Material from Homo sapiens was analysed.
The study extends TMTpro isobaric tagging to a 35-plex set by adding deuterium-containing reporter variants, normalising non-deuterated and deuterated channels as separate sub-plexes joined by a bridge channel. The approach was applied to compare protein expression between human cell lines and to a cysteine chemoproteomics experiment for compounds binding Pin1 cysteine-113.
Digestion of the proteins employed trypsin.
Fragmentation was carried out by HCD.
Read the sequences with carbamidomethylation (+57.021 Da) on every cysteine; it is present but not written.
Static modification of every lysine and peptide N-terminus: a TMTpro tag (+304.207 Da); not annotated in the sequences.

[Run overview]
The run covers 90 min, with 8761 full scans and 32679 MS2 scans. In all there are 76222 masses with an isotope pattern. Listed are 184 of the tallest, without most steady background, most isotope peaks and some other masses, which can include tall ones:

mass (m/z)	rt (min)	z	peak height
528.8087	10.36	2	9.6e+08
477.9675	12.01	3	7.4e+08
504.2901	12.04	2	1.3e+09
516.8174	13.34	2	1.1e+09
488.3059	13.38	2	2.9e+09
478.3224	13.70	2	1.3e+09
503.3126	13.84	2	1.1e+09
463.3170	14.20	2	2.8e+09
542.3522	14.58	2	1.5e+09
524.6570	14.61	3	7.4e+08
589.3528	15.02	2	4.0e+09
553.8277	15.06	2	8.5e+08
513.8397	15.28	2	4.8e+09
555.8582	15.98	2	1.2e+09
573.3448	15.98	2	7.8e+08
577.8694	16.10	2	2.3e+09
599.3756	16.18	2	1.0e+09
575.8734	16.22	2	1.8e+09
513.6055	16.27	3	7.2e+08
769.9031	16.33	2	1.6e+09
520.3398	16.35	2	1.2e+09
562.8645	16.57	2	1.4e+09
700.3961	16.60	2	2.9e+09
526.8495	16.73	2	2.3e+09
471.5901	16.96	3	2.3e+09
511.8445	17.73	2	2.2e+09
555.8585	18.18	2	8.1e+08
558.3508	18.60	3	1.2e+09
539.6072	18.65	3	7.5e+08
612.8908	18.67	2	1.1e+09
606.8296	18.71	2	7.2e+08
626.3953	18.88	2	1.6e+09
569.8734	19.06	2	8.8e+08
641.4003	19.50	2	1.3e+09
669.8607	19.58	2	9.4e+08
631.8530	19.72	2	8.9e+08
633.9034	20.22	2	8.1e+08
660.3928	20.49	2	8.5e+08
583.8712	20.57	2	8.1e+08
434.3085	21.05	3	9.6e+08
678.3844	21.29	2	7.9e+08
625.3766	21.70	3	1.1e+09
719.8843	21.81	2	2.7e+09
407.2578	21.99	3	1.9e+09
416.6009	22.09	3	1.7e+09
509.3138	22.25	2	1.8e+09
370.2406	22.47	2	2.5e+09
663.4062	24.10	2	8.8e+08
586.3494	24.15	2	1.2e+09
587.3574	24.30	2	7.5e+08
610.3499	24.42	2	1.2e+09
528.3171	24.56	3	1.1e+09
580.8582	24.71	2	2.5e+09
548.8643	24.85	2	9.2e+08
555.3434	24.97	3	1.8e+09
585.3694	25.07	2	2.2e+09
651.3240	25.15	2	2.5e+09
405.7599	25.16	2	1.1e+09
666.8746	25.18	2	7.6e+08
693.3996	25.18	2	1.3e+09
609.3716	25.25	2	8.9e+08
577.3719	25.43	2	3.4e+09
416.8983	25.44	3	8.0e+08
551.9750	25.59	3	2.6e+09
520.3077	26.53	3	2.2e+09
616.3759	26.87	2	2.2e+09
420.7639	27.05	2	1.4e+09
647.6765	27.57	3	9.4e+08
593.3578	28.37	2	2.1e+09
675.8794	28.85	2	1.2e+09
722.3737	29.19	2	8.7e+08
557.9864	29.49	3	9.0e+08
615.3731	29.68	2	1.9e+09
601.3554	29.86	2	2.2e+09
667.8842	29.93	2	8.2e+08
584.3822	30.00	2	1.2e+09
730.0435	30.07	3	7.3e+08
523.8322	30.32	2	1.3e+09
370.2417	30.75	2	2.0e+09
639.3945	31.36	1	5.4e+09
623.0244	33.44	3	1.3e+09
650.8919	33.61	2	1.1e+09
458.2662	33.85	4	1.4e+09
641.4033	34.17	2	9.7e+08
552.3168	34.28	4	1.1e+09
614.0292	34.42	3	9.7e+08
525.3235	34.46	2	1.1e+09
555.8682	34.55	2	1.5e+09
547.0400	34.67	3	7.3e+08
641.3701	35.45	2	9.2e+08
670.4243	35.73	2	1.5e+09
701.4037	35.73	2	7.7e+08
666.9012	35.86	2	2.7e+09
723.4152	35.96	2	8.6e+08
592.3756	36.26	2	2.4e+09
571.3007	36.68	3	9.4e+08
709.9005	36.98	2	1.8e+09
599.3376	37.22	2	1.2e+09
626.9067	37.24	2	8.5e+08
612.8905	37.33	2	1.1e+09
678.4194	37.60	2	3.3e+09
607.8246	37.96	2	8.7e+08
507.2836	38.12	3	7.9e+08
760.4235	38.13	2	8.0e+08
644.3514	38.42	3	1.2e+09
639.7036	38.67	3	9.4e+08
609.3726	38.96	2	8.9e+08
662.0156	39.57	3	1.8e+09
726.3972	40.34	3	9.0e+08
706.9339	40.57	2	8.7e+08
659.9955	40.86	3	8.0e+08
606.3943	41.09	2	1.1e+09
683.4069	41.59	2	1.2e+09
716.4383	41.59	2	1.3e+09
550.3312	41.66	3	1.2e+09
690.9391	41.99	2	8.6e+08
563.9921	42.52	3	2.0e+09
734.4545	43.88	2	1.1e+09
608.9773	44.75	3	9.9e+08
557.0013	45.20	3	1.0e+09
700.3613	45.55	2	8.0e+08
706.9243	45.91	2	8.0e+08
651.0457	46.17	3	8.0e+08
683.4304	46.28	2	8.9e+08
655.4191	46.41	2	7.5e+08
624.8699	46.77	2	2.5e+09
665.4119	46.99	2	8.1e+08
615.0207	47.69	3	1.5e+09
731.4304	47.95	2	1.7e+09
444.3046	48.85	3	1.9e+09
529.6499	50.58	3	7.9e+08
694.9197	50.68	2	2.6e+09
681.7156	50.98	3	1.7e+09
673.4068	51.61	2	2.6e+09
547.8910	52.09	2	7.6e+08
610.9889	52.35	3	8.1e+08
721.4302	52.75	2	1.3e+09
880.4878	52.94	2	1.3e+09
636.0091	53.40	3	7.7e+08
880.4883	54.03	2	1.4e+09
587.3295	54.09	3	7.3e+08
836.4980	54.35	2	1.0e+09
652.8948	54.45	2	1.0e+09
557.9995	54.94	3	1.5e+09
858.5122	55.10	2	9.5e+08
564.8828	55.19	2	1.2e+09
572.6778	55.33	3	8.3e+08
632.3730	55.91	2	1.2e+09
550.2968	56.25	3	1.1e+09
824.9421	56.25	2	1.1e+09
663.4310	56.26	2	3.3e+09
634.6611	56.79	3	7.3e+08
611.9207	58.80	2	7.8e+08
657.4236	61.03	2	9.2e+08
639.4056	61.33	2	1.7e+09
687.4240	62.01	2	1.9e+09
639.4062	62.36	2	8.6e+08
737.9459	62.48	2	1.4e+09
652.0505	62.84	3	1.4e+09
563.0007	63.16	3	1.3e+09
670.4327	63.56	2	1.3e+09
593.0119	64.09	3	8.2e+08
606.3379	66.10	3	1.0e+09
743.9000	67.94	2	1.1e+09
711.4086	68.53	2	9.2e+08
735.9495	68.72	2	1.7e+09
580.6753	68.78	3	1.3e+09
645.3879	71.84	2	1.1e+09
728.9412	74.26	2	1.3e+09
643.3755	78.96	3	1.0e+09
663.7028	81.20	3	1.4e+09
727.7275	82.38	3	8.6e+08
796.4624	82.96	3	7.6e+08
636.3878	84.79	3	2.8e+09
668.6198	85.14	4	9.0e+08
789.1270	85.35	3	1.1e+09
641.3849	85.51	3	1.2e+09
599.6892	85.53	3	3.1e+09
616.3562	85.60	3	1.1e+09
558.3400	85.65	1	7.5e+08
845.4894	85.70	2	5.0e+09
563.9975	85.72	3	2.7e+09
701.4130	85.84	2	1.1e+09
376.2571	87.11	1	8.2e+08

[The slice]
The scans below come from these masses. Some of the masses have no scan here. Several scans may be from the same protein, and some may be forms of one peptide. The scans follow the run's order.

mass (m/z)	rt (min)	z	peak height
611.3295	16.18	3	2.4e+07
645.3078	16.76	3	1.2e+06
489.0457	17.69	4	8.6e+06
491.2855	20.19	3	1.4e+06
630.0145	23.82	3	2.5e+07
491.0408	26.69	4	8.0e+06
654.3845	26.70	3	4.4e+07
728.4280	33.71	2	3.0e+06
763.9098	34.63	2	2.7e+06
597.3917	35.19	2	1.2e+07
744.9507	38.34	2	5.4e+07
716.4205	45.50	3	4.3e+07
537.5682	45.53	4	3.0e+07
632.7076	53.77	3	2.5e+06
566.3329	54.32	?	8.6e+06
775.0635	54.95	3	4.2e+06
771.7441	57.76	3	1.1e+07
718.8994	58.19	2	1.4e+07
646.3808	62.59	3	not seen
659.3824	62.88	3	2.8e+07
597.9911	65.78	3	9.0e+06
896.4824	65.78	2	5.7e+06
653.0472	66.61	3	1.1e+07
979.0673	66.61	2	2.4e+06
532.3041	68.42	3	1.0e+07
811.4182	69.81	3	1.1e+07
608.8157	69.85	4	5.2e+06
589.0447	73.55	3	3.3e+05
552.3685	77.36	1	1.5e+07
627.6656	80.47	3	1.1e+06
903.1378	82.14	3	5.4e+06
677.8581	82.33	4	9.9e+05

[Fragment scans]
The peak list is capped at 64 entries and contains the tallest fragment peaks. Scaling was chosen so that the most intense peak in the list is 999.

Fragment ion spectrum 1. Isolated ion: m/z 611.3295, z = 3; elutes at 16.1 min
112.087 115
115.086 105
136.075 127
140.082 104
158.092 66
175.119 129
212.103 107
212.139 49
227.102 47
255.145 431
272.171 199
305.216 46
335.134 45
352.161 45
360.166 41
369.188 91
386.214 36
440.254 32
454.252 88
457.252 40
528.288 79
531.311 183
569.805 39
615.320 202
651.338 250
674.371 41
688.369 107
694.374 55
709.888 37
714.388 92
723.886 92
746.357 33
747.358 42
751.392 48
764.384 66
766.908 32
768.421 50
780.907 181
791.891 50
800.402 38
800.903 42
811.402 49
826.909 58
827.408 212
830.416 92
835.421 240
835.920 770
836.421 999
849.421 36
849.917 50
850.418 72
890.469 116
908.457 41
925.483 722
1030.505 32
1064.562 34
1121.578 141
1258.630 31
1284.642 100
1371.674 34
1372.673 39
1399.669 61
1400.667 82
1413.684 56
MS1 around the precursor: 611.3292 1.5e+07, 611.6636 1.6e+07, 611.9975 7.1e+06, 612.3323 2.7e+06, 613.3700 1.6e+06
Assignments:
175.12	y1+ +R
272.17	y2+ +P
386.21	y3+ +N
457.25	y4+ +A
528.29	y5+ +A
615.32	y6+ +S
714.39	y7+ +V
925.48	y9+ +PN
569.81	y11++ +GR
651.34	y12++ +Y
531.31	b2+ +PE
694.37	b3+ +Y
751.39	b4+ +G
454.25	b5++ +R
688.37	b10++
723.89	b11++ +A
780.91	b12++ +N
158.09	y1-NH3+
255.15	y2-NH3+
369.19	y3-NH3+
811.40	y8-NH3+
908.46	y9-NH3+
1064.56	y10-NH3+
1121.58	y11-NH3+
1284.64	y12-NH3+
1413.68	y13-NH3+
890.47	b5-NH3+
212.10	int. PN
112.09	immonium R-NH3
136.08	immonium Y
305.22	intact tag
First choice: PEYGRPNVSAANPR (confidence 99%)
Source protein: Valine--tRNA ligase (VARS1, P26640)

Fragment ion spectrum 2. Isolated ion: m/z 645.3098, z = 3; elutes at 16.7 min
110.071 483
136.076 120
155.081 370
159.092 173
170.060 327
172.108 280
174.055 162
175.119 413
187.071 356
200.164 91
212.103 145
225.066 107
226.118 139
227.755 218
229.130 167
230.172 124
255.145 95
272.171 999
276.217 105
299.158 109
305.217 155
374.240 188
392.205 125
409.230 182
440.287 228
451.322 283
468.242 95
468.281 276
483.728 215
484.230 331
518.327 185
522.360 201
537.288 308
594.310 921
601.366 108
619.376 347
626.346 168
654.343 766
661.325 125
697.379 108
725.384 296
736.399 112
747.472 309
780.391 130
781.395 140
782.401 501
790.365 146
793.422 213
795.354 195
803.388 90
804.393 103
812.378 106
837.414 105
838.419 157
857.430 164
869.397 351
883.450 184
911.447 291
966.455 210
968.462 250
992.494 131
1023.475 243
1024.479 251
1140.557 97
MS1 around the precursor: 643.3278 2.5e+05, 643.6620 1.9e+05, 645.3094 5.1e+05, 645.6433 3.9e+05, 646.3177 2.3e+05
Assignments:
175.12	y1+ +R
272.17	y2+ +P
409.23	y3+ +H
537.29	y5+ +GA
594.31	y6+ +G
812.38	y7+ +W[+31.9898]
869.40	y8+ +G
966.46	y9+ +P
483.73	y9++
1023.48	y10+ +G
468.28	b1+ +Y
654.34	b3+ +GE
725.38	b4+ +A
782.40	b5+ +G
911.45	b6+ +E
968.46	b7+ +G
255.15	y2-NH3+
392.21	y3-NH3+
795.35	y7-NH3+
440.29	a1+
626.35	a3+
697.38	a4+
883.45	a6+
155.08	int. GP
187.07	int. GE
212.10	int. GPG
110.07	immonium H
136.08	immonium Y
159.09	immonium W
305.22	intact tag
1024.48	y10+ isotope
First choice: YGEAGEGPGW[+31.9898]GGAHPR (confidence 90%)
Source protein: Valine--tRNA ligase (VARS1, P26640)

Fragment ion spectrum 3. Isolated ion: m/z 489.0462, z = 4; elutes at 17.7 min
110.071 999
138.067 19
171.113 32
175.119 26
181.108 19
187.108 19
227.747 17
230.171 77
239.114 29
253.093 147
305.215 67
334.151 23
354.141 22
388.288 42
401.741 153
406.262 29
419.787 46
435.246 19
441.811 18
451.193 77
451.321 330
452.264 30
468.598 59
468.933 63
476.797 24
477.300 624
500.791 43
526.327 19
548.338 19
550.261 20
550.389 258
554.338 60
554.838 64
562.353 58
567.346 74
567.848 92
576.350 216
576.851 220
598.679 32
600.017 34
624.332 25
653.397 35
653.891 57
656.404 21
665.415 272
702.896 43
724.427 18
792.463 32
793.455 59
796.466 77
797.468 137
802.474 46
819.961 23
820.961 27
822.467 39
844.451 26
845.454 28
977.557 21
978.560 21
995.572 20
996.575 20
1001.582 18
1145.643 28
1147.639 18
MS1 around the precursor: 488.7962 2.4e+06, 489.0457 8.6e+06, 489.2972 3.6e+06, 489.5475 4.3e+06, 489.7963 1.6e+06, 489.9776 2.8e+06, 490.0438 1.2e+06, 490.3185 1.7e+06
Assignments:
451.32	y1+ +K
550.39	y2+ +V
665.42	y3+ +D
802.47	y4+ +H
401.74	y4++
452.26	y5++ +T
500.79	y6++ +P
406.26	b1+ +T
419.79	b2++ +K
477.30	b3++ +D
576.35	b5++ +PT
468.60	b7+++ +HD
567.35	b5-H2O++
239.11	int. TH
253.09	int. HD
354.14	int. THD
451.19	int. DPTH
548.34	int. KD
550.26	int. PTHDV
110.07	immonium H
305.22	intact tag
468.93	b7+++ isotope
567.85	b5-H2O++ isotope
576.85	b5++ isotope
First choice: TKDPTHDVK (confidence 99%)
Source protein: Cytoskeleton-associated protein 2 (CKAP2, Q8WWK9)

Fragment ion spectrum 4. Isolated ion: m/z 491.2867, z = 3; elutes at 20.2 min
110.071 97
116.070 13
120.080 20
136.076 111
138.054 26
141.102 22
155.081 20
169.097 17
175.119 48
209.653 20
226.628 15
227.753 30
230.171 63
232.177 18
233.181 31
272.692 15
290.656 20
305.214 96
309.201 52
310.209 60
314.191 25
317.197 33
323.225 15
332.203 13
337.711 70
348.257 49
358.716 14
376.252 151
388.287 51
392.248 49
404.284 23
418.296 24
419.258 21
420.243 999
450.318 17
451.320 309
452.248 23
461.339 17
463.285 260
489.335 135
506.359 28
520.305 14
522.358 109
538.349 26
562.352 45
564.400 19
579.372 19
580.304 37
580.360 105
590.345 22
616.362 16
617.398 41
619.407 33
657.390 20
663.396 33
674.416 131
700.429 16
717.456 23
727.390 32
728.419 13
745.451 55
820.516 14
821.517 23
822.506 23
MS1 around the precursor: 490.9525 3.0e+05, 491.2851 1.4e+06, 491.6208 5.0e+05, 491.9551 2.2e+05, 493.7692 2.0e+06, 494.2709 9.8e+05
Assignments:
451.32	y1+ +K
580.36	y2+ +E
727.39	y3+ +M[+15.9949]
376.25	b1+ +A
489.34	b2+ +L
617.40	b3+ +Q
674.42	b4+ +G
745.45	b5+ +A
562.35	y2-H2O+
663.40	y3-CH4SO+
657.39	b4-NH3+
728.42	b5-NH3+
348.26	a1+
461.34	a2+
717.46	a5+
305.21	intact tag
First choice: ALQGAM[+15.9949]EK (confidence 99%)
Source protein: Golgin subfamily A member 2 (GOLGA2, Q08379)

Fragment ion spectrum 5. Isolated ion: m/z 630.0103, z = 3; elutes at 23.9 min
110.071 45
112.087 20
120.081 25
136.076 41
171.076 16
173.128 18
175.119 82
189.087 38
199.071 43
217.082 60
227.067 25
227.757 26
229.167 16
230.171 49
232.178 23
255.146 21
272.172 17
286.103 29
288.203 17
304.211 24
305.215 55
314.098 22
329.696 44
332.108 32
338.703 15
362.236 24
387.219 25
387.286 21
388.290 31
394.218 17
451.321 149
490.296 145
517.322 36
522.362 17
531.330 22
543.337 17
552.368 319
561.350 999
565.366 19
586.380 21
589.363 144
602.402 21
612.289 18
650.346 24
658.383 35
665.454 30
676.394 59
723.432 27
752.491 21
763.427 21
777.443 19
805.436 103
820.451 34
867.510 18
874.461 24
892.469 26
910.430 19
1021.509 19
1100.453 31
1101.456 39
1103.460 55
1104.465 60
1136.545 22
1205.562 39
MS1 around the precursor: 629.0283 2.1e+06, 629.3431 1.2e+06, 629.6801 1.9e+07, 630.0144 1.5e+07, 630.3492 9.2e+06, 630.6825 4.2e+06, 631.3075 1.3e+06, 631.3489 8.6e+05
Assignments:
451.32	y1+ +K
552.37	y2+ +T
665.45	y3+ +I
752.49	y4+ +S
867.51	y5+ +D
362.24	b1+ +G
490.30	b2+ +Q
589.36	b3+ +V
676.39	b4+ +S
805.44	b5+ +E
892.47	b6+ +S
1021.51	b7+ +E
1136.55	b8+ +D
658.38	b4-H2O+
874.46	b6-H2O+
1205.56	b9-H2O+
777.44	a5+
314.10	int. SED-H2O
332.11	int. SED
305.22	intact tag
First choice: GQVSESEDSITK (confidence 99%)
Source protein: Chromosome-associated kinesin KIF4A (KIF4A, O95239)

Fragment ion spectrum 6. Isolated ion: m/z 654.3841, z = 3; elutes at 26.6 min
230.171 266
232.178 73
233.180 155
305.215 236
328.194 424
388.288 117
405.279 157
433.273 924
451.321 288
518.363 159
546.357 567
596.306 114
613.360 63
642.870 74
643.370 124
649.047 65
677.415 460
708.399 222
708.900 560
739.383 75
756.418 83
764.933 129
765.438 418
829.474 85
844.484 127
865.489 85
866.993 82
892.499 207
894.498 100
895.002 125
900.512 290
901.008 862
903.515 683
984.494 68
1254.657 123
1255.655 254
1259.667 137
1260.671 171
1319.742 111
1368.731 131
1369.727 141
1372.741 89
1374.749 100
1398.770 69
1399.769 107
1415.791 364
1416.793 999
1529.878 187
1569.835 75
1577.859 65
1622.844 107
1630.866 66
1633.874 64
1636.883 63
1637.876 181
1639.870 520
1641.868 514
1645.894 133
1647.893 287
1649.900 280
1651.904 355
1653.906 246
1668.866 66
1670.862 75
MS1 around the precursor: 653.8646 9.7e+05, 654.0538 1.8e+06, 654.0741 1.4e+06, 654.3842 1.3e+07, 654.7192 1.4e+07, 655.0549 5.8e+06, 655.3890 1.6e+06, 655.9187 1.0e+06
Assignments:
451.32	y1+ +K
677.42	y3+ +PE
1415.79	y11+
708.40	y11++
433.27	b1+ +Q
546.36	b2+ +L
844.48	b6+
642.87	b10++
1398.77	y11-NH3+
405.28	a1+
518.36	a2+
305.22	intact tag
1399.77	y11-NH3+ isotope
First choice: QLPSGGLNGRPEK (confidence 90%)
Source protein: Geranylgeranyl transferase type-2 subunit beta (RABGGTB, P53611)

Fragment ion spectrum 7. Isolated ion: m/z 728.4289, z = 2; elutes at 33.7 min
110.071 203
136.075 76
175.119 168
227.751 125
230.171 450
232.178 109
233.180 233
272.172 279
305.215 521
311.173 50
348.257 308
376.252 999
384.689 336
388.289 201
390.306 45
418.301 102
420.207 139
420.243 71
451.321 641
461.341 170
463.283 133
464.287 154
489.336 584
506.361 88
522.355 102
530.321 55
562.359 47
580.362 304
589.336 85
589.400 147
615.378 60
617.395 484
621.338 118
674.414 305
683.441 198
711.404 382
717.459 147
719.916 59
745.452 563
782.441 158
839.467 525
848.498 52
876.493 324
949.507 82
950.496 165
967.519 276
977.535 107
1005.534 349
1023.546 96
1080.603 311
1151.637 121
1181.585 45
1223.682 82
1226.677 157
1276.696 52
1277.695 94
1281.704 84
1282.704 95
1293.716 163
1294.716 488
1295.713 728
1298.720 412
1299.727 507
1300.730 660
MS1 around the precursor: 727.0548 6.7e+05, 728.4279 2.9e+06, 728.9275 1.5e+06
Against scan 4, this peptide measures about 16.00 Da lighter. Recurring here: scan 4's b1+, b2+, b3+, b4+, b5+, y1+ and y2+. Moved by the same mass: that scan's y3+ to 711.40.
Assignments:
451.32	y1+ +K
580.36	y2+ +E
711.40	y3+ +M
782.44	y4+ +A
839.47	y5+ +G
967.52	y6+ +Q
1080.60	y7+ +L
376.25	b1+ +A
489.34	b2+ +L
617.40	b3+ +Q
674.41	b4+ +G
745.45	b5+ +A
876.49	b6+ +M
1005.53	b7+ +E
949.51	y6-H2O+
950.50	y6-NH3+
348.26	a1+
461.34	a2+
589.40	a3+
717.46	a5+
848.50	a6+
977.54	a7+
719.92	precursor-NH3++
305.22	intact tag
First choice: ALQGAMEK (confidence 99%)
Source protein: Golgin subfamily A member 2 (GOLGA2, Q08379)

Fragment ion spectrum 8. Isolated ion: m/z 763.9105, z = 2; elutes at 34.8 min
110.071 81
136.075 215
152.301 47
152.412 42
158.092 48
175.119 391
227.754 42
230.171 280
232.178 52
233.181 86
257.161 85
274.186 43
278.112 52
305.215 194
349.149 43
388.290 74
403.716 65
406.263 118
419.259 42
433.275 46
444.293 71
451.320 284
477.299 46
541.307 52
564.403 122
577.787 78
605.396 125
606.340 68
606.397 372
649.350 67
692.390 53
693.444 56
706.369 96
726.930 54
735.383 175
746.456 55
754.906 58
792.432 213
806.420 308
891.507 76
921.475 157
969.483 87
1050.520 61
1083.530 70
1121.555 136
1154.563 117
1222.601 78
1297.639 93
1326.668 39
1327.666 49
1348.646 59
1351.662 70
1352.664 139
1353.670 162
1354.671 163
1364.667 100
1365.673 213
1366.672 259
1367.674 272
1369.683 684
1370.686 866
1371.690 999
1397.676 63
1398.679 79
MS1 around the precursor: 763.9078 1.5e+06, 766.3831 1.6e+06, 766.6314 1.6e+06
Assignments:
175.12	y1+ +R
274.19	y2+ +V
444.29	y4+ +AV
792.43	y7+ +AYN
921.48	y8+ +E
1050.52	y9+ +E
1121.56	y10+ +A
406.26	b1+ +T
477.30	b2+ +A
606.34	b3+ +E
735.38	b4+ +E
806.42	b5+ +A
969.48	b6+ +Y
1083.53	b7+ +N
1154.56	b8+ +A
158.09	y1-NH3+
257.16	y2-NH3+
541.31	y5-NH3+
754.91	precursor-H2O++
349.15	int. AYN
136.08	immonium Y
305.22	intact tag
First choice: TAEEAYNAVVR (confidence 99%)
Source protein: Formin-like protein 3 (FMNL3, Q8IVF7)

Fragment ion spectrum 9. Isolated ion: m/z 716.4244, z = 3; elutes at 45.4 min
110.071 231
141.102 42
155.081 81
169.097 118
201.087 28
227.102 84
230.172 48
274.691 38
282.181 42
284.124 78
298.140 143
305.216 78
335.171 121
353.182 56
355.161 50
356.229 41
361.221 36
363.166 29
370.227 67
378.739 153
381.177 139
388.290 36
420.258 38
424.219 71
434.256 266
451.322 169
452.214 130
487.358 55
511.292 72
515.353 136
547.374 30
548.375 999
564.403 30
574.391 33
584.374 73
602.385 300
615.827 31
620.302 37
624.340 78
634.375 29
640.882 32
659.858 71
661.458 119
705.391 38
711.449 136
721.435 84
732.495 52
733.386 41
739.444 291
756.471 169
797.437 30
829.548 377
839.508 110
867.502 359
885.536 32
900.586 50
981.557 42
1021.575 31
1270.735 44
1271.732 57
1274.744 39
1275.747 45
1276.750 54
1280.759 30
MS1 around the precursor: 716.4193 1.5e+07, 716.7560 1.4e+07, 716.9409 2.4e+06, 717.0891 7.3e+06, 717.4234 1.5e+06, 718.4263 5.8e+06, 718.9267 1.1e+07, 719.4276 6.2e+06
Assignments:
451.32	y1+ +K
548.38	y2+ +P
274.69	y2++
661.46	y3+ +L
732.50	y4+ +A
829.55	y5+ +P
900.59	y6+ +A
1280.76	y10+
640.88	y10++
515.35	b2+ +PL
602.39	b3+ +S
739.44	b4+ +H
370.23	b4++
867.50	b5+ +Q
434.26	b5++
1021.58	b7+ +PG
511.29	b7++
624.34	b9++ +PE
659.86	b10++ +A
584.37	b3-H2O+
721.44	b4-H2O+
361.22	b4-H2O++
615.83	b9-NH3++
487.36	a2+
574.39	a3+
711.45	a4+
839.51	a5+
141.10	int. AP-CO
155.08	int. PG
169.10	int. AP
201.09	int. EA
227.10	int. PE
282.18	int. PAL
284.12	int. GPE
298.14	int. PEA
355.16	int. GPEA
381.18	int. PGPE
452.21	int. PGPEA
110.07	immonium H
305.22	intact tag
First choice: PLSHQPGPEAPALPK (confidence 99%)
Source protein: Valine--tRNA ligase (VARS1, P26640)

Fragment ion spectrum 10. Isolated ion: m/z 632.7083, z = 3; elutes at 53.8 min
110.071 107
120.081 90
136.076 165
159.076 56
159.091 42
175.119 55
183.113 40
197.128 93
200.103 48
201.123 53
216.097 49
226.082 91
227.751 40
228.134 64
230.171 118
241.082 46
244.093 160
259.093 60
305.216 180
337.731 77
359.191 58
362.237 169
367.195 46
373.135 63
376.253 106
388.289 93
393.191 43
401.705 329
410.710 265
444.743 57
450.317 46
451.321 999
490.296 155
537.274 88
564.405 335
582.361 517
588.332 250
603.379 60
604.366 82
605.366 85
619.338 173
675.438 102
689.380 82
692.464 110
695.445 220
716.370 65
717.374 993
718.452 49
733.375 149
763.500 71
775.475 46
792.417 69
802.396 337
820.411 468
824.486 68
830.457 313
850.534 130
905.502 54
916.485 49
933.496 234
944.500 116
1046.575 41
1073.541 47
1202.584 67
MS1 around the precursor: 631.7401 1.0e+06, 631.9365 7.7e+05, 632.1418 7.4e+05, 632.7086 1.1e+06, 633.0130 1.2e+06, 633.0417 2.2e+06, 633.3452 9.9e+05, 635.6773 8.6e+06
Assignments:
451.32	y1+ +K
564.41	y2+ +L
692.46	y3+ +Q
763.50	y4+ +A
850.53	y5+ +S
376.25	b1+ +A
490.30	b2+ +N
619.34	b3+ +E
733.38	b4+ +N
820.41	b5+ +S
933.50	b6+ +L
1046.58	b7+ +L
675.44	y3-NH3+
802.40	b5-H2O+
792.42	a5+
905.50	a6+
159.08	int. SA
183.11	int. SL-H2O
200.10	int. AQ
201.12	int. SL
216.10	int. NE-CO
226.08	int. NE-H2O
244.09	int. NE
305.22	intact tag
First choice: ANENSLLSAQLK (confidence 99%)
Source protein: Bifunctional heparan sulfate N-deacetylase/N-sulfotransferase 1 (NDST1, P52848)

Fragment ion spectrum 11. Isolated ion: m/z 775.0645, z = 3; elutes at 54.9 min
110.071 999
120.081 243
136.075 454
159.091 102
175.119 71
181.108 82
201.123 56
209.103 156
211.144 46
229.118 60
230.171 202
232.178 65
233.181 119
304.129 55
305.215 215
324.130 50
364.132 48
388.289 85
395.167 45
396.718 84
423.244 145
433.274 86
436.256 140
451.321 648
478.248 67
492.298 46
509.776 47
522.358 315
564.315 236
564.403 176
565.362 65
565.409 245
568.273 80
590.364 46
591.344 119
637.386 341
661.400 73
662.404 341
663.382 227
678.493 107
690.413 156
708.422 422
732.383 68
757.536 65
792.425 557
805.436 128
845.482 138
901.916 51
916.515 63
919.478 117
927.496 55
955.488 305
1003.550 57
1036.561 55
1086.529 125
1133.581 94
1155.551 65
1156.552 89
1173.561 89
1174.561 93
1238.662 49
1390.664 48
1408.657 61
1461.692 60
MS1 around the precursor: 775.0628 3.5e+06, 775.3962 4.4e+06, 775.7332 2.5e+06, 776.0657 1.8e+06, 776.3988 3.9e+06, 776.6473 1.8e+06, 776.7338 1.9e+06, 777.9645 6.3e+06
Assignments:
451.32	y1+ +K
522.36	y2+ +A
637.39	y3+ +D
708.42	y4+ +A
845.48	y5+ +H
423.24	y5++
916.52	y6+ +A
1003.55	y7+ +S
436.26	b1+ +M
564.32	b2+ +Q
663.38	b3+ +V
792.43	b4+ +E
955.49	b5+ +Y
1086.53	b6+ +M
1173.56	b7+ +S
690.41	y4-H2O+
1155.55	b7-H2O+
927.50	a5+
181.11	int. AH-CO
201.12	int. VE-CO
209.10	int. AH
229.12	int. VE
324.13	int. HAD
395.17	int. AHAD
110.07	immonium H
120.08	immonium F
136.08	immonium Y
305.22	intact tag
1156.55	b7-H2O+ isotope
1174.56	b7+ isotope
First choice: MQVEYMSFSAHADAK (confidence 99%)
Source protein: Integrator complex subunit 11 (INTS11, Q5TA45)

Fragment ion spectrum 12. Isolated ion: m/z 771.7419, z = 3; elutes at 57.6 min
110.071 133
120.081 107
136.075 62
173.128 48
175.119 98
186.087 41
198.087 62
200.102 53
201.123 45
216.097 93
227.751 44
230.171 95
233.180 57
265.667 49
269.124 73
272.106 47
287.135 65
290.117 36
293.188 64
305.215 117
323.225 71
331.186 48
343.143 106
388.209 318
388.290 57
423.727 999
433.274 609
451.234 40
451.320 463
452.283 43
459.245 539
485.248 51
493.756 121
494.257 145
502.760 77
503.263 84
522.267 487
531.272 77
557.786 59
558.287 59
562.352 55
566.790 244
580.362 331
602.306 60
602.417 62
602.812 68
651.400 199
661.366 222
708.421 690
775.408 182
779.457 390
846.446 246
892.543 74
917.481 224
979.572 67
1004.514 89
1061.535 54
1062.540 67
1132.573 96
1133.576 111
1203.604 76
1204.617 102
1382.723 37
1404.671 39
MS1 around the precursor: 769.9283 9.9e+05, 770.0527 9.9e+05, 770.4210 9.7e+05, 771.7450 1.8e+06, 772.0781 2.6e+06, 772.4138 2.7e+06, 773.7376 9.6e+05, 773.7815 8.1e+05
Assignments:
451.32	y1+ +K
580.36	y2+ +E
651.40	y3+ +A
708.42	y4+ +G
779.46	y5+ +A
892.54	y6+ +L
979.57	y7+ +S
433.27	b1+ +Q
661.37	b3+ +PM
775.41	b4+ +N
846.45	b5+ +A
917.48	b6+ +A
1004.51	b7+ +S
1061.54	b8+ +G
1132.57	b9+ +A
1203.60	b10+ +A
562.35	y2-H2O+
173.13	int. SL-CO
186.09	int. NA
198.09	int. ASG-H2O
200.10	int. GAA
201.12	int. SL
216.10	int. ASG
272.11	int. AMS-H2O
287.14	int. AASG
290.12	int. AMS
343.14	int. PMN
305.22	intact tag
1062.54	b8+ isotope
1133.58	b9+ isotope
1204.62	b10+ isotope
First choice: QPMNAASGAAMSLAGAEK (confidence 99%)
Source protein: Amino acid transporter heavy chain SLC3A2 (SLC3A2, P08195)

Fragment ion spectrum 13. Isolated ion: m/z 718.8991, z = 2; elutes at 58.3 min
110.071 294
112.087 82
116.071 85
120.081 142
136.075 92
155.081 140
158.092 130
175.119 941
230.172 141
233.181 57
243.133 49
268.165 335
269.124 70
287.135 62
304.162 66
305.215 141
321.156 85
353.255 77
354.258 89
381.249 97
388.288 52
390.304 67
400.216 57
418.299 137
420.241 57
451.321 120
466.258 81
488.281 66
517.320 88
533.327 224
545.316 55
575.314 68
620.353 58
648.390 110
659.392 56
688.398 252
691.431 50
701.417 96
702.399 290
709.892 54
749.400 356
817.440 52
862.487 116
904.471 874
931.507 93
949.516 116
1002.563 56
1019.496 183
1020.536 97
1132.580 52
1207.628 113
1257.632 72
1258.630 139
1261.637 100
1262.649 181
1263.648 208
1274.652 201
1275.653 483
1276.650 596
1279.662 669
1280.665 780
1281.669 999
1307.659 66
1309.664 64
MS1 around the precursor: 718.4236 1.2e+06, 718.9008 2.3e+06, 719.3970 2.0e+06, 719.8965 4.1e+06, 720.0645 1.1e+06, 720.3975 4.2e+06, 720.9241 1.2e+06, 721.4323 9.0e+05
Assignments:
175.12	y1+ +R
304.16	y2+ +E
488.28	y4+ +AL
575.31	y5+ +S
688.40	y6+ +L
817.44	y7+ +E
904.47	y8+ +S
1019.50	y9+ +D
418.30	b1+ +L
533.33	b2+ +D
620.35	b3+ +S
749.40	b4+ +E
862.49	b5+ +L
949.52	b6+ +S
158.09	y1-NH3+
287.14	y2-NH3+
400.22	y3-NH3+
931.51	b6-H2O+
390.30	a1+
709.89	precursor-H2O++
112.09	immonium R-NH3
305.22	intact tag
First choice: LDSELSALER (confidence 99%)
Source protein: RB1-inducible coiled-coil protein 1 (RB1CC1, Q8TDY2)

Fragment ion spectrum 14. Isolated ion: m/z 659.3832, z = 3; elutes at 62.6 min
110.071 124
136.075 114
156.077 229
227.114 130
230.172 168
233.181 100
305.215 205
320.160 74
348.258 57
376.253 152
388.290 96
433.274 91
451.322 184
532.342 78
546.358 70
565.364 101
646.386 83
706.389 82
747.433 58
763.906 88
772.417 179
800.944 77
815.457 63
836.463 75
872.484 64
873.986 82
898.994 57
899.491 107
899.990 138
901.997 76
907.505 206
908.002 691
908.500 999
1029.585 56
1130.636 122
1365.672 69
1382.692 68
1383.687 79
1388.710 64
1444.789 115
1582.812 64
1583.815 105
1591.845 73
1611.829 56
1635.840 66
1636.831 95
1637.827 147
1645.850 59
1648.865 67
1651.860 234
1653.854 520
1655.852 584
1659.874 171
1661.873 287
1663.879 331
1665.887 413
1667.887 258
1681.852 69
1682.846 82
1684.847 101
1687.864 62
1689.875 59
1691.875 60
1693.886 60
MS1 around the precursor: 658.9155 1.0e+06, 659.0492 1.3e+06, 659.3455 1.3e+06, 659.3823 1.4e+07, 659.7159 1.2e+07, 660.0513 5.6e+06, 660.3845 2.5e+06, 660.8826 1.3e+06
Assignments:
451.32	y1+ +K
565.36	y2+ +N
815.46	y4+ +VE[+21.9819]
1029.59	y6+ +TL
1130.64	y7+ +T
1444.79	y10+ +NTV
800.94	y12++ +GV
376.25	b1+ +A
433.27	b2+ +G
532.34	b3+ +V
646.39	b4+ +N
747.43	b5+ +T
348.26	a1+
305.22	intact tag
First choice: AGVNTVTTLVENK with a sodium ion in place of a proton (+21.982 Da); the site is not settled (confidence 40%)
Source protein: Large ribosomal subunit protein eL8 (RPL7A, P62424), if the peptide is right

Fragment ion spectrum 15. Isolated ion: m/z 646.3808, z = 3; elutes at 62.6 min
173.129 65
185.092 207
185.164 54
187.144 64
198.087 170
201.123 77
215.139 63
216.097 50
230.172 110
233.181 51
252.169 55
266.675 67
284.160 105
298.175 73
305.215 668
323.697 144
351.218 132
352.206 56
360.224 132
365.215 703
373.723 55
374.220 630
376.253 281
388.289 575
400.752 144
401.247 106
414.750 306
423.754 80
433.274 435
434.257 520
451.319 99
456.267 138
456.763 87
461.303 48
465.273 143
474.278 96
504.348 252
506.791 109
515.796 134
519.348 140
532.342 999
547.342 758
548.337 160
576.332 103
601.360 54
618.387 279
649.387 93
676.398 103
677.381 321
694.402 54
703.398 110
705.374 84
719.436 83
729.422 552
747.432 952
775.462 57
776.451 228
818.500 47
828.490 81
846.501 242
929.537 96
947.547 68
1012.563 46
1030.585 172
Assignments:
451.32	y1+ +K
548.34	y2+ +N[-17.0265]
677.38	y3+ +E
776.45	y4+ +V
703.40	y10++
376.25	b1+ +A
433.27	b2+ +G
532.34	b3+ +V
747.43	b5+ +NT
846.50	b6+ +V
947.55	b7+ +T
729.42	b5-H2O+
828.49	b6-H2O+
929.54	b7-H2O+
1030.59	b8-H2O+
504.35	a3+
719.44	a5+
305.22	intact tag
First choice: AGVNTVTTLVEN[-17.0265]K (confidence 70%)
Source protein: Large ribosomal subunit protein eL8 (RPL7A, P62424), if the peptide is right

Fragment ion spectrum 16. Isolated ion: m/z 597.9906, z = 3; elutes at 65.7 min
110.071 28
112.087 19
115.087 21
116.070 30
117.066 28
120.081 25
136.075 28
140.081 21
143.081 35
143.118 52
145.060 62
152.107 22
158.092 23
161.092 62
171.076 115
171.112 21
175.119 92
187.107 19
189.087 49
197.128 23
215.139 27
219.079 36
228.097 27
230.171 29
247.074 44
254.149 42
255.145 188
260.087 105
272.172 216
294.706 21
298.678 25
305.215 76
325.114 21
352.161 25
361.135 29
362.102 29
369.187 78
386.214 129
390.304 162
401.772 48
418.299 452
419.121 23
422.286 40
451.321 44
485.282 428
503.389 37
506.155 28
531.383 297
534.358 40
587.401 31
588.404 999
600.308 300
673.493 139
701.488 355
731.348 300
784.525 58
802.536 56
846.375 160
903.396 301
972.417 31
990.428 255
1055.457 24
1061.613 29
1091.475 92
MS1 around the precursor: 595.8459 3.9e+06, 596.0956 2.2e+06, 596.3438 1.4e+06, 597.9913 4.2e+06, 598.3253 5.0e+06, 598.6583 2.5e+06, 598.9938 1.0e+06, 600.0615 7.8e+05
Assignments:
175.12	y1+ +R
272.17	y2+ +P
386.21	y3+ +N
485.28	y4+ +V
600.31	y5+ +D
731.35	y6+ +M
846.38	y7+ +D
903.40	y8+ +G
990.43	y9+ +S
1091.48	y10+ +T
418.30	b1+ +L
531.38	b2+ +I
588.40	b3+ +G
701.49	b4+ +L
802.54	b5+ +T
1061.61	b8+ +SGD
158.09	y1-NH3+
255.15	y2-NH3+
369.19	y3-NH3+
972.42	y9-H2O+
784.53	b5-H2O+
390.30	a1+
503.39	a2+
673.49	a4+
117.07	int. SG-CO
143.12	int. IG-CO
145.06	int. SG
161.09	int. TS-CO
171.08	int. TS-H2O
171.11	int. IG
189.09	int. TS
197.13	int. LT-H2O
215.14	int. LT
219.08	int. DM-CO
247.07	int. DM
260.09	int. SGD
361.14	int. TSGD
362.10	int. DMD
419.12	int. GDMD
112.09	immonium R-NH3
305.22	intact tag
First choice: LIGLTSGDMDVNPR (confidence 99%)
Source protein: RNA-binding protein 27 (RBM27, Q9P2N5)

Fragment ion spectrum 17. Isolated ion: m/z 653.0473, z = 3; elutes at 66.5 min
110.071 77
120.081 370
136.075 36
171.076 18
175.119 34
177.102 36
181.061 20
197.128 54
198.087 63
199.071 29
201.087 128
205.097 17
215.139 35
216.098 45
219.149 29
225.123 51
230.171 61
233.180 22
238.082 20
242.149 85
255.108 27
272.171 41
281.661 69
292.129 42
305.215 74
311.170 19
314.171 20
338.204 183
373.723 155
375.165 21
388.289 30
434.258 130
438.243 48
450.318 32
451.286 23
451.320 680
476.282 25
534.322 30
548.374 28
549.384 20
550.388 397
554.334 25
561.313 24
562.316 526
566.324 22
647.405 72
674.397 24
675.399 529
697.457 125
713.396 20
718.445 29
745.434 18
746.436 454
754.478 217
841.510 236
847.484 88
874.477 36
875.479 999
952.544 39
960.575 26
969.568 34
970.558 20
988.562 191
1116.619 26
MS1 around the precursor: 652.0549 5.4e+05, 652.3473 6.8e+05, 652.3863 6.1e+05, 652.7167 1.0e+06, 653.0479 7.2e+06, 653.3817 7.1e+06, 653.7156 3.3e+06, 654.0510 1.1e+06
Assignments:
451.32	y1+ +K
550.39	y2+ +V
697.46	y3+ +F
754.48	y4+ +G
841.51	y5+ +S
969.57	y6+ +Q
434.26	b1+ +E
562.32	b2+ +Q
675.40	b3+ +L
746.44	b4+ +A
875.48	b5+ +E
988.56	b6+ +L
1116.62	b7+ +Q
952.54	y6-NH3+
476.28	y6-H2O++
970.56	b6-H2O+
534.32	a2+
647.41	a3+
718.45	a4+
847.48	a5+
177.10	int. GF-CO
198.09	int. QS-H2O
201.09	int. AE
205.10	int. GF
216.10	int. QS
242.15	int. QL
292.13	int. SGF
314.17	int. LAE
120.08	immonium F
305.22	intact tag
First choice: EQLAELQSGFVK (confidence 99%)
Source protein: Golgin subfamily A member 2 (GOLGA2, Q08379)

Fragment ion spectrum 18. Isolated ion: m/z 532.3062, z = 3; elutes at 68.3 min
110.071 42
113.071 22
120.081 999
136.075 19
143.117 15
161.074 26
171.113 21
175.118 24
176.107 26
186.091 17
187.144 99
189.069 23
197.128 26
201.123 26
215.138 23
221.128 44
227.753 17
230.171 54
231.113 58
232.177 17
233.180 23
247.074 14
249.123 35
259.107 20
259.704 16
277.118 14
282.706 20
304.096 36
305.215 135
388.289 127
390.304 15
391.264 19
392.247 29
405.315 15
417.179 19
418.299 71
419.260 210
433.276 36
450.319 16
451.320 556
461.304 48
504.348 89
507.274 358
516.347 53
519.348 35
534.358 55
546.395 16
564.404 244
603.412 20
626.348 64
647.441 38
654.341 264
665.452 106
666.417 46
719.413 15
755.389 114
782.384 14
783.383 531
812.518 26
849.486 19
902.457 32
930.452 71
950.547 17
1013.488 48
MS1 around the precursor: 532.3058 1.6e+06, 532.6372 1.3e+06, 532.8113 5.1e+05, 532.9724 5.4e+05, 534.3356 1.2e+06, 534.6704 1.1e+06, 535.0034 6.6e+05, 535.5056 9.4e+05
Assignments:
451.32	y1+ +K
564.40	y2+ +L
282.71	y2++
665.45	y3+ +T
812.52	y4+ +F
392.25	b1+ +S
507.27	b2+ +D
654.34	b3+ +F
783.38	b4+ +E
930.45	b5+ +F
546.40	y2-H2O+
647.44	y3-H2O+
1013.49	b6-H2O+
626.35	a3+
755.39	a4+
902.46	a5+
187.14	int. TL-CO
197.13	int. TL-H2O
215.14	int. TL
221.13	int. FT-CO
231.11	int. FT-H2O
249.12	int. FT
259.11	int. FE-H2O
277.12	int. FE
120.08	immonium F
305.22	intact tag
First choice: SDFEFTLK (confidence 99%)
Source protein: Chromosome-associated kinesin KIF4A (KIF4A, O95239) (or a close relative)

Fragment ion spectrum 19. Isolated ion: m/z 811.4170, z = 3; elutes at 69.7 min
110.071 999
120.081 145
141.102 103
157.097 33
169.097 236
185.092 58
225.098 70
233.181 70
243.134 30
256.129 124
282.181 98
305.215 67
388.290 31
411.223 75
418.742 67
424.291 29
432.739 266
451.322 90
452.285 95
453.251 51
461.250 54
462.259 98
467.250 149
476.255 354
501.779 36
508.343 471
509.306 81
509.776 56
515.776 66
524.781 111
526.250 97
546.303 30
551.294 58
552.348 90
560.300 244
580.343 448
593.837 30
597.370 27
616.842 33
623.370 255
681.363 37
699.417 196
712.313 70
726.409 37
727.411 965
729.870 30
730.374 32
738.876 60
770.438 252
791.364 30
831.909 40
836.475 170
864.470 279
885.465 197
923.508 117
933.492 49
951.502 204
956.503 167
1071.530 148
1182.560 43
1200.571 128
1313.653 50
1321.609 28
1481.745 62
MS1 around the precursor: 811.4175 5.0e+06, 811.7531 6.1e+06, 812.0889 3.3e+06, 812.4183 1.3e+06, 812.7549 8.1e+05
Assignments:
451.32	y1+ +K
508.34	y2+ +G
623.37	y3+ +D
770.44	y4+ +F
885.47	y5+ +D
956.50	y6+ +A
1071.53	y7+ +D
1200.57	y8+ +E
1313.65	y9+ +L
1481.75	y11+ +PA
452.29	b1+ +F
509.31	b2+ +G
580.34	b3+ +A
727.41	b4+ +F
864.47	b5+ +H
432.74	b5++
951.50	b6+ +S
476.26	b6++
524.78	b7++ +P
560.30	b8++ +A
616.84	b9++ +L
681.36	b10++ +E
738.88	b11++ +D
831.91	b13++ +AD
1182.56	y8-H2O+
933.49	b6-H2O+
467.25	b6-H2O++
515.78	b7-H2O++
551.29	b8-H2O++
729.87	b11-H2O++
424.29	a1+
552.35	a3+
699.42	a4+
836.48	a5+
923.51	a6+
141.10	int. PA-CO
157.10	int. SP-CO
169.10	int. PA
185.09	int. SP
225.10	int. HS
243.13	int. LE
256.13	int. SPA
282.18	int. PAL
411.22	int. PALE
526.25	int. PALED
110.07	immonium H
120.08	immonium F
305.22	intact tag
730.37	b11-H2O++ isotope
First choice: FGAFHSPALEDADFDGK (confidence 99%)
Source protein: EH domain-containing protein 2 (EHD2, Q9NZN4)

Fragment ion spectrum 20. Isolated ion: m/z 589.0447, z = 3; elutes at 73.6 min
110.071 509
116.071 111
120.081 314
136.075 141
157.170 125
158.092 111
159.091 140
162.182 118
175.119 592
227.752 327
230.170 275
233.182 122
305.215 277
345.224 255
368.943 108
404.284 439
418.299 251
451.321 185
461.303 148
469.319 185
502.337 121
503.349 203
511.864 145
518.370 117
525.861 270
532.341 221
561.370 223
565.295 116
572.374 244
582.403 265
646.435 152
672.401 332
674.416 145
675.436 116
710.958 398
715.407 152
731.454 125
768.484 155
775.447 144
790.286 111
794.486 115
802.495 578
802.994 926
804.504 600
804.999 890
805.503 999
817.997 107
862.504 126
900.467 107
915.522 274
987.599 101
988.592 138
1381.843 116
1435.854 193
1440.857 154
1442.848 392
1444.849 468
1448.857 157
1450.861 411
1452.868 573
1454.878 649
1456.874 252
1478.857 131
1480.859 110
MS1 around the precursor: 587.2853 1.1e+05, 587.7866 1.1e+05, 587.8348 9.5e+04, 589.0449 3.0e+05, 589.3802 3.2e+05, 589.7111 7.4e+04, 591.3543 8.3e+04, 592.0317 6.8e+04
Assignments:
175.12	y1+ +R
345.22	y3+ +VA
715.41	y6+ +IQE
915.52	y8+ +SI
674.42	y9++ +K
418.30	b1+ +L
469.32	b3++ +KS
525.86	b4++ +I
582.40	b5++ +I
646.44	b6++ +Q
710.96	b7++ +E
158.09	y1-NH3+
305.22	intact tag
First choice: LKSIIQEVAR (confidence 99%)
Source protein: Protein disulfide-isomerase TMX3 (TMX3, Q96JJ7)

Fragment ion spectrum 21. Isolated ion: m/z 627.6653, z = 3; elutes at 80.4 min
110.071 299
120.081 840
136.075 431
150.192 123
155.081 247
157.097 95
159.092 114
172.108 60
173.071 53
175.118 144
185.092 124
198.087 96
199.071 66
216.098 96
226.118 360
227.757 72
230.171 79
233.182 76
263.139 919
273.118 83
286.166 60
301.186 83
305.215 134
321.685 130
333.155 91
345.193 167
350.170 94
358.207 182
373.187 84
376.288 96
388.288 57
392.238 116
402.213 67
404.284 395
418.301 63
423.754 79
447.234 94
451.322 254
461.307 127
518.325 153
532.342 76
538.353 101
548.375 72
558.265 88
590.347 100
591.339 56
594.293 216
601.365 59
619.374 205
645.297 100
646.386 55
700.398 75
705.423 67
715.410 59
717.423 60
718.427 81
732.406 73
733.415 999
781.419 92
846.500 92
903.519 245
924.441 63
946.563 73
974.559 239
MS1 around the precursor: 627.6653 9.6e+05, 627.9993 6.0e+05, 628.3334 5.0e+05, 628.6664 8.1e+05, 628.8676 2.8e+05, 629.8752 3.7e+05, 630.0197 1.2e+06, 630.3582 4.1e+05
Assignments:
263.14	y2+ +PF
350.17	y3+ +S
404.28	b1+ +V
461.31	b2+ +G
518.33	b3+ +G
619.37	b4+ +T
733.42	b5+ +N
846.50	b6+ +L
903.52	b7+ +G
974.56	b8+ +A
601.37	b4-H2O+
715.41	b5-H2O+
376.29	a1+
705.42	a5+
946.56	a8+
155.08	int. PG
157.10	int. SP-CO
185.09	int. SP
198.09	int. TN-H2O
216.10	int. TN
226.12	int. GAP
273.12	int. GTN
333.16	int. FGQ
373.19	int. PGAF
558.27	int. PGAFGQ
120.08	immonium F
305.22	intact tag
First choice: VGGTNLGAPGAFGQSPF (confidence 99%)
Source protein: Far upstream element-binding protein 3 (FUBP3, Q96I24)

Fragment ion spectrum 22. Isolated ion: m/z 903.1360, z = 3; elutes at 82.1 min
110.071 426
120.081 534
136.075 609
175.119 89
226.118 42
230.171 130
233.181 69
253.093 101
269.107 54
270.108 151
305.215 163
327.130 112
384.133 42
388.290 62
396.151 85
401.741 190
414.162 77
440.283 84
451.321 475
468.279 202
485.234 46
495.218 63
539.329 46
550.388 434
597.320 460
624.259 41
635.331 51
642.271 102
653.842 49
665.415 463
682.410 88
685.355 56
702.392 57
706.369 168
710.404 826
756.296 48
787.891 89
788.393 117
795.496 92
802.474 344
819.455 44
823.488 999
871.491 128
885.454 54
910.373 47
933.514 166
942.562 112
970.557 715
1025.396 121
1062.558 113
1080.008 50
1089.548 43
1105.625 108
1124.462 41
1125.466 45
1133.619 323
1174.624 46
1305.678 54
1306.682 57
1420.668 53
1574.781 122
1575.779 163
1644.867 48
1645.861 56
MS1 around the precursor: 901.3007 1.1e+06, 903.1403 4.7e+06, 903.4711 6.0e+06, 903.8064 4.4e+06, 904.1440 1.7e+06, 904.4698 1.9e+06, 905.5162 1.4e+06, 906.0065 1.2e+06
Assignments:
451.32	y1+ +K
550.39	y2+ +V
665.42	y3+ +D
802.47	y4+ +H
401.74	y4++
933.51	y5+ +M
1062.56	y6+ +E
1305.68	y9+ +GSV
1574.78	y12+ +PGD
787.89	y12++
468.28	b1+ +Y
597.32	b2+ +E
710.40	b3+ +L
823.49	b4+ +L
970.56	b5+ +F
1133.62	b6+ +Y
440.28	a1+
682.41	a3+
795.50	a4+
942.56	a5+
1105.63	a6+
253.09	int. HD
269.11	int. MH
270.11	int. PGD
327.13	int. PGDG
384.13	int. MHD
414.16	int. PGDGS
110.07	immonium H
120.08	immonium F
136.08	immonium Y
305.22	intact tag
788.39	y12++ isotope
1306.68	y9+ isotope
1575.78	y12+ isotope
First choice: YELLFYPGDGSVEMHDVK (confidence 99%)
Source protein: Nucleoside diphosphate kinase homolog 7 (NME7, Q9Y5B8)

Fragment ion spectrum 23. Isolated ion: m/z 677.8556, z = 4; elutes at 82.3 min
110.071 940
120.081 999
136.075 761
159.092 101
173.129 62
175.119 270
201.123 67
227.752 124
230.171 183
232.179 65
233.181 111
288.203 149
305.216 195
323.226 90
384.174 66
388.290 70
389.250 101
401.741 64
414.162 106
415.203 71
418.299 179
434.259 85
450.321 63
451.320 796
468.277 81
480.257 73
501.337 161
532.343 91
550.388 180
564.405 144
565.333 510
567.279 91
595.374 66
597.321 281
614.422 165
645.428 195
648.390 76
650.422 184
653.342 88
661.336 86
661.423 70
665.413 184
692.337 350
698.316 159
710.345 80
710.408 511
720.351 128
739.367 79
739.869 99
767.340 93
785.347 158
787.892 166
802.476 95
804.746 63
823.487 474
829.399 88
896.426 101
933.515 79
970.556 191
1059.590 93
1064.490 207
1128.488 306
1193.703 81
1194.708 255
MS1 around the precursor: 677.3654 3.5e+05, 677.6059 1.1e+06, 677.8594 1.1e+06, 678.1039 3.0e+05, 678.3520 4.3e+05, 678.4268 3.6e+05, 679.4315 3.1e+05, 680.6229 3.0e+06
Assignments:
451.32	y1+ +K
550.39	y2+ +V
665.41	y3+ +D
802.48	y4+ +H
401.74	y4++
933.52	y5+ +M
653.34	y9++
739.37	y11++ +GD
787.89	y12++ +P
468.28	b1+ +Y
597.32	b2+ +E
710.41	b3+ +L
823.49	b4+ +L
970.56	b5+ +F
648.39	y3-NH3+
414.16	int. PGDGS
110.07	immonium H
120.08	immonium F
136.08	immonium Y
305.22	intact tag
739.87	y11++ isotope
First choice: YELLFYPGDGSVEMHDVK as its M+1 isotope (confidence 99%)
Source protein: Nucleoside diphosphate kinase homolog 7 (NME7, Q9Y5B8)

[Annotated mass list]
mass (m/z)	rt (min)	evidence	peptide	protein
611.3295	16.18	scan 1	PEYGRPNVSAANPR	VARS1
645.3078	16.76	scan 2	YGEAGEGPGW[+31.9898]GGAHPR	VARS1
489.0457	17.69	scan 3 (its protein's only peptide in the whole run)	TKDPTHDVK	CKAP2 (rests on one peptide)
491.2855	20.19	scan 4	ALQGAM[+15.9949]EK	GOLGA2
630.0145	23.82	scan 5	GQVSESEDSITK	KIF4A
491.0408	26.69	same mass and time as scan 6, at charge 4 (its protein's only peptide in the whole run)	QLPSGGLNGRPEK	RABGGTB (rests on one peptide)
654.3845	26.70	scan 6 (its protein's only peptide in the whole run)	QLPSGGLNGRPEK	RABGGTB (rests on one peptide)
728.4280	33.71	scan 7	ALQGAMEK	GOLGA2
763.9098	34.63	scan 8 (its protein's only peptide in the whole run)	TAEEAYNAVVR	FMNL3 (rests on one peptide)
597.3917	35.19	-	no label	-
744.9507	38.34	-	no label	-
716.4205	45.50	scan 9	PLSHQPGPEAPALPK	VARS1
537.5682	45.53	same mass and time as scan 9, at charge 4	PLSHQPGPEAPALPK	VARS1
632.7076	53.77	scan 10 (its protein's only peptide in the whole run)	ANENSLLSAQLK	NDST1 (rests on one peptide)
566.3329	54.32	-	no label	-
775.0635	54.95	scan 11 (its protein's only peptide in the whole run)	MQVEYMSFSAHADAK	INTS11 (rests on one peptide)
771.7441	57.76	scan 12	QPMNAASGAAMSLAGAEK	SLC3A2
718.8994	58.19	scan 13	LDSELSALER	RB1CC1
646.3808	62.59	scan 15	AGVNTVTTLVEN[-17.0265]K (uncertain)	RPL7A, if the peptide is right
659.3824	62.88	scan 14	AGVNTVTTLVENK with a sodium ion in place of a proton (+21.982 Da); the site is not settled (only a guess)	RPL7A, if the peptide is right
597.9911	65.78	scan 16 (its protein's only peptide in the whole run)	LIGLTSGDMDVNPR	RBM27 (rests on one peptide)
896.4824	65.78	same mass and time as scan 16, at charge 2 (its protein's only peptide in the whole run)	LIGLTSGDMDVNPR	RBM27 (rests on one peptide)
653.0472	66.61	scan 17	EQLAELQSGFVK	GOLGA2
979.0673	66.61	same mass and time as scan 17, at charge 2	EQLAELQSGFVK	GOLGA2
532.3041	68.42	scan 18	SDFEFTLK	KIF4A (or a close relative)
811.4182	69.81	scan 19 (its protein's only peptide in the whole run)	FGAFHSPALEDADFDGK	EHD2 (rests on one peptide)
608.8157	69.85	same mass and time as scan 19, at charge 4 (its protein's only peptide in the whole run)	FGAFHSPALEDADFDGK	EHD2 (rests on one peptide)
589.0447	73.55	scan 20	LKSIIQEVAR	TMX3
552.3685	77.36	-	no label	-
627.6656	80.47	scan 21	VGGTNLGAPGAFGQSPF	FUBP3
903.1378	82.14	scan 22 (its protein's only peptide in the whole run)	YELLFYPGDGSVEMHDVK	NME7 (rests on one peptide)
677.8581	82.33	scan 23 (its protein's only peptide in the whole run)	YELLFYPGDGSVEMHDVK as its M+1 isotope	NME7 (rests on one peptide)

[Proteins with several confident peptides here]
- Scans 1, 2 and 9: 3 peptides of Valine--tRNA ligase (VARS1, P26640). These scans cover residues 24-39, 215-229 and 321-334 of its 1264 residues.
- Scans 4, 7 and 17: 2 peptides of Golgin subfamily A member 2 (GOLGA2, Q08379). These scans cover residues 547-558 and 800-807 of its 1002 residues.
- Scans 5 and 18: 2 peptides of Chromosome-associated kinesin KIF4A (KIF4A, O95239). These scans cover residues 130-137 and 807-818 of its 1232 residues. 1 of the peptides could also come from a close relative.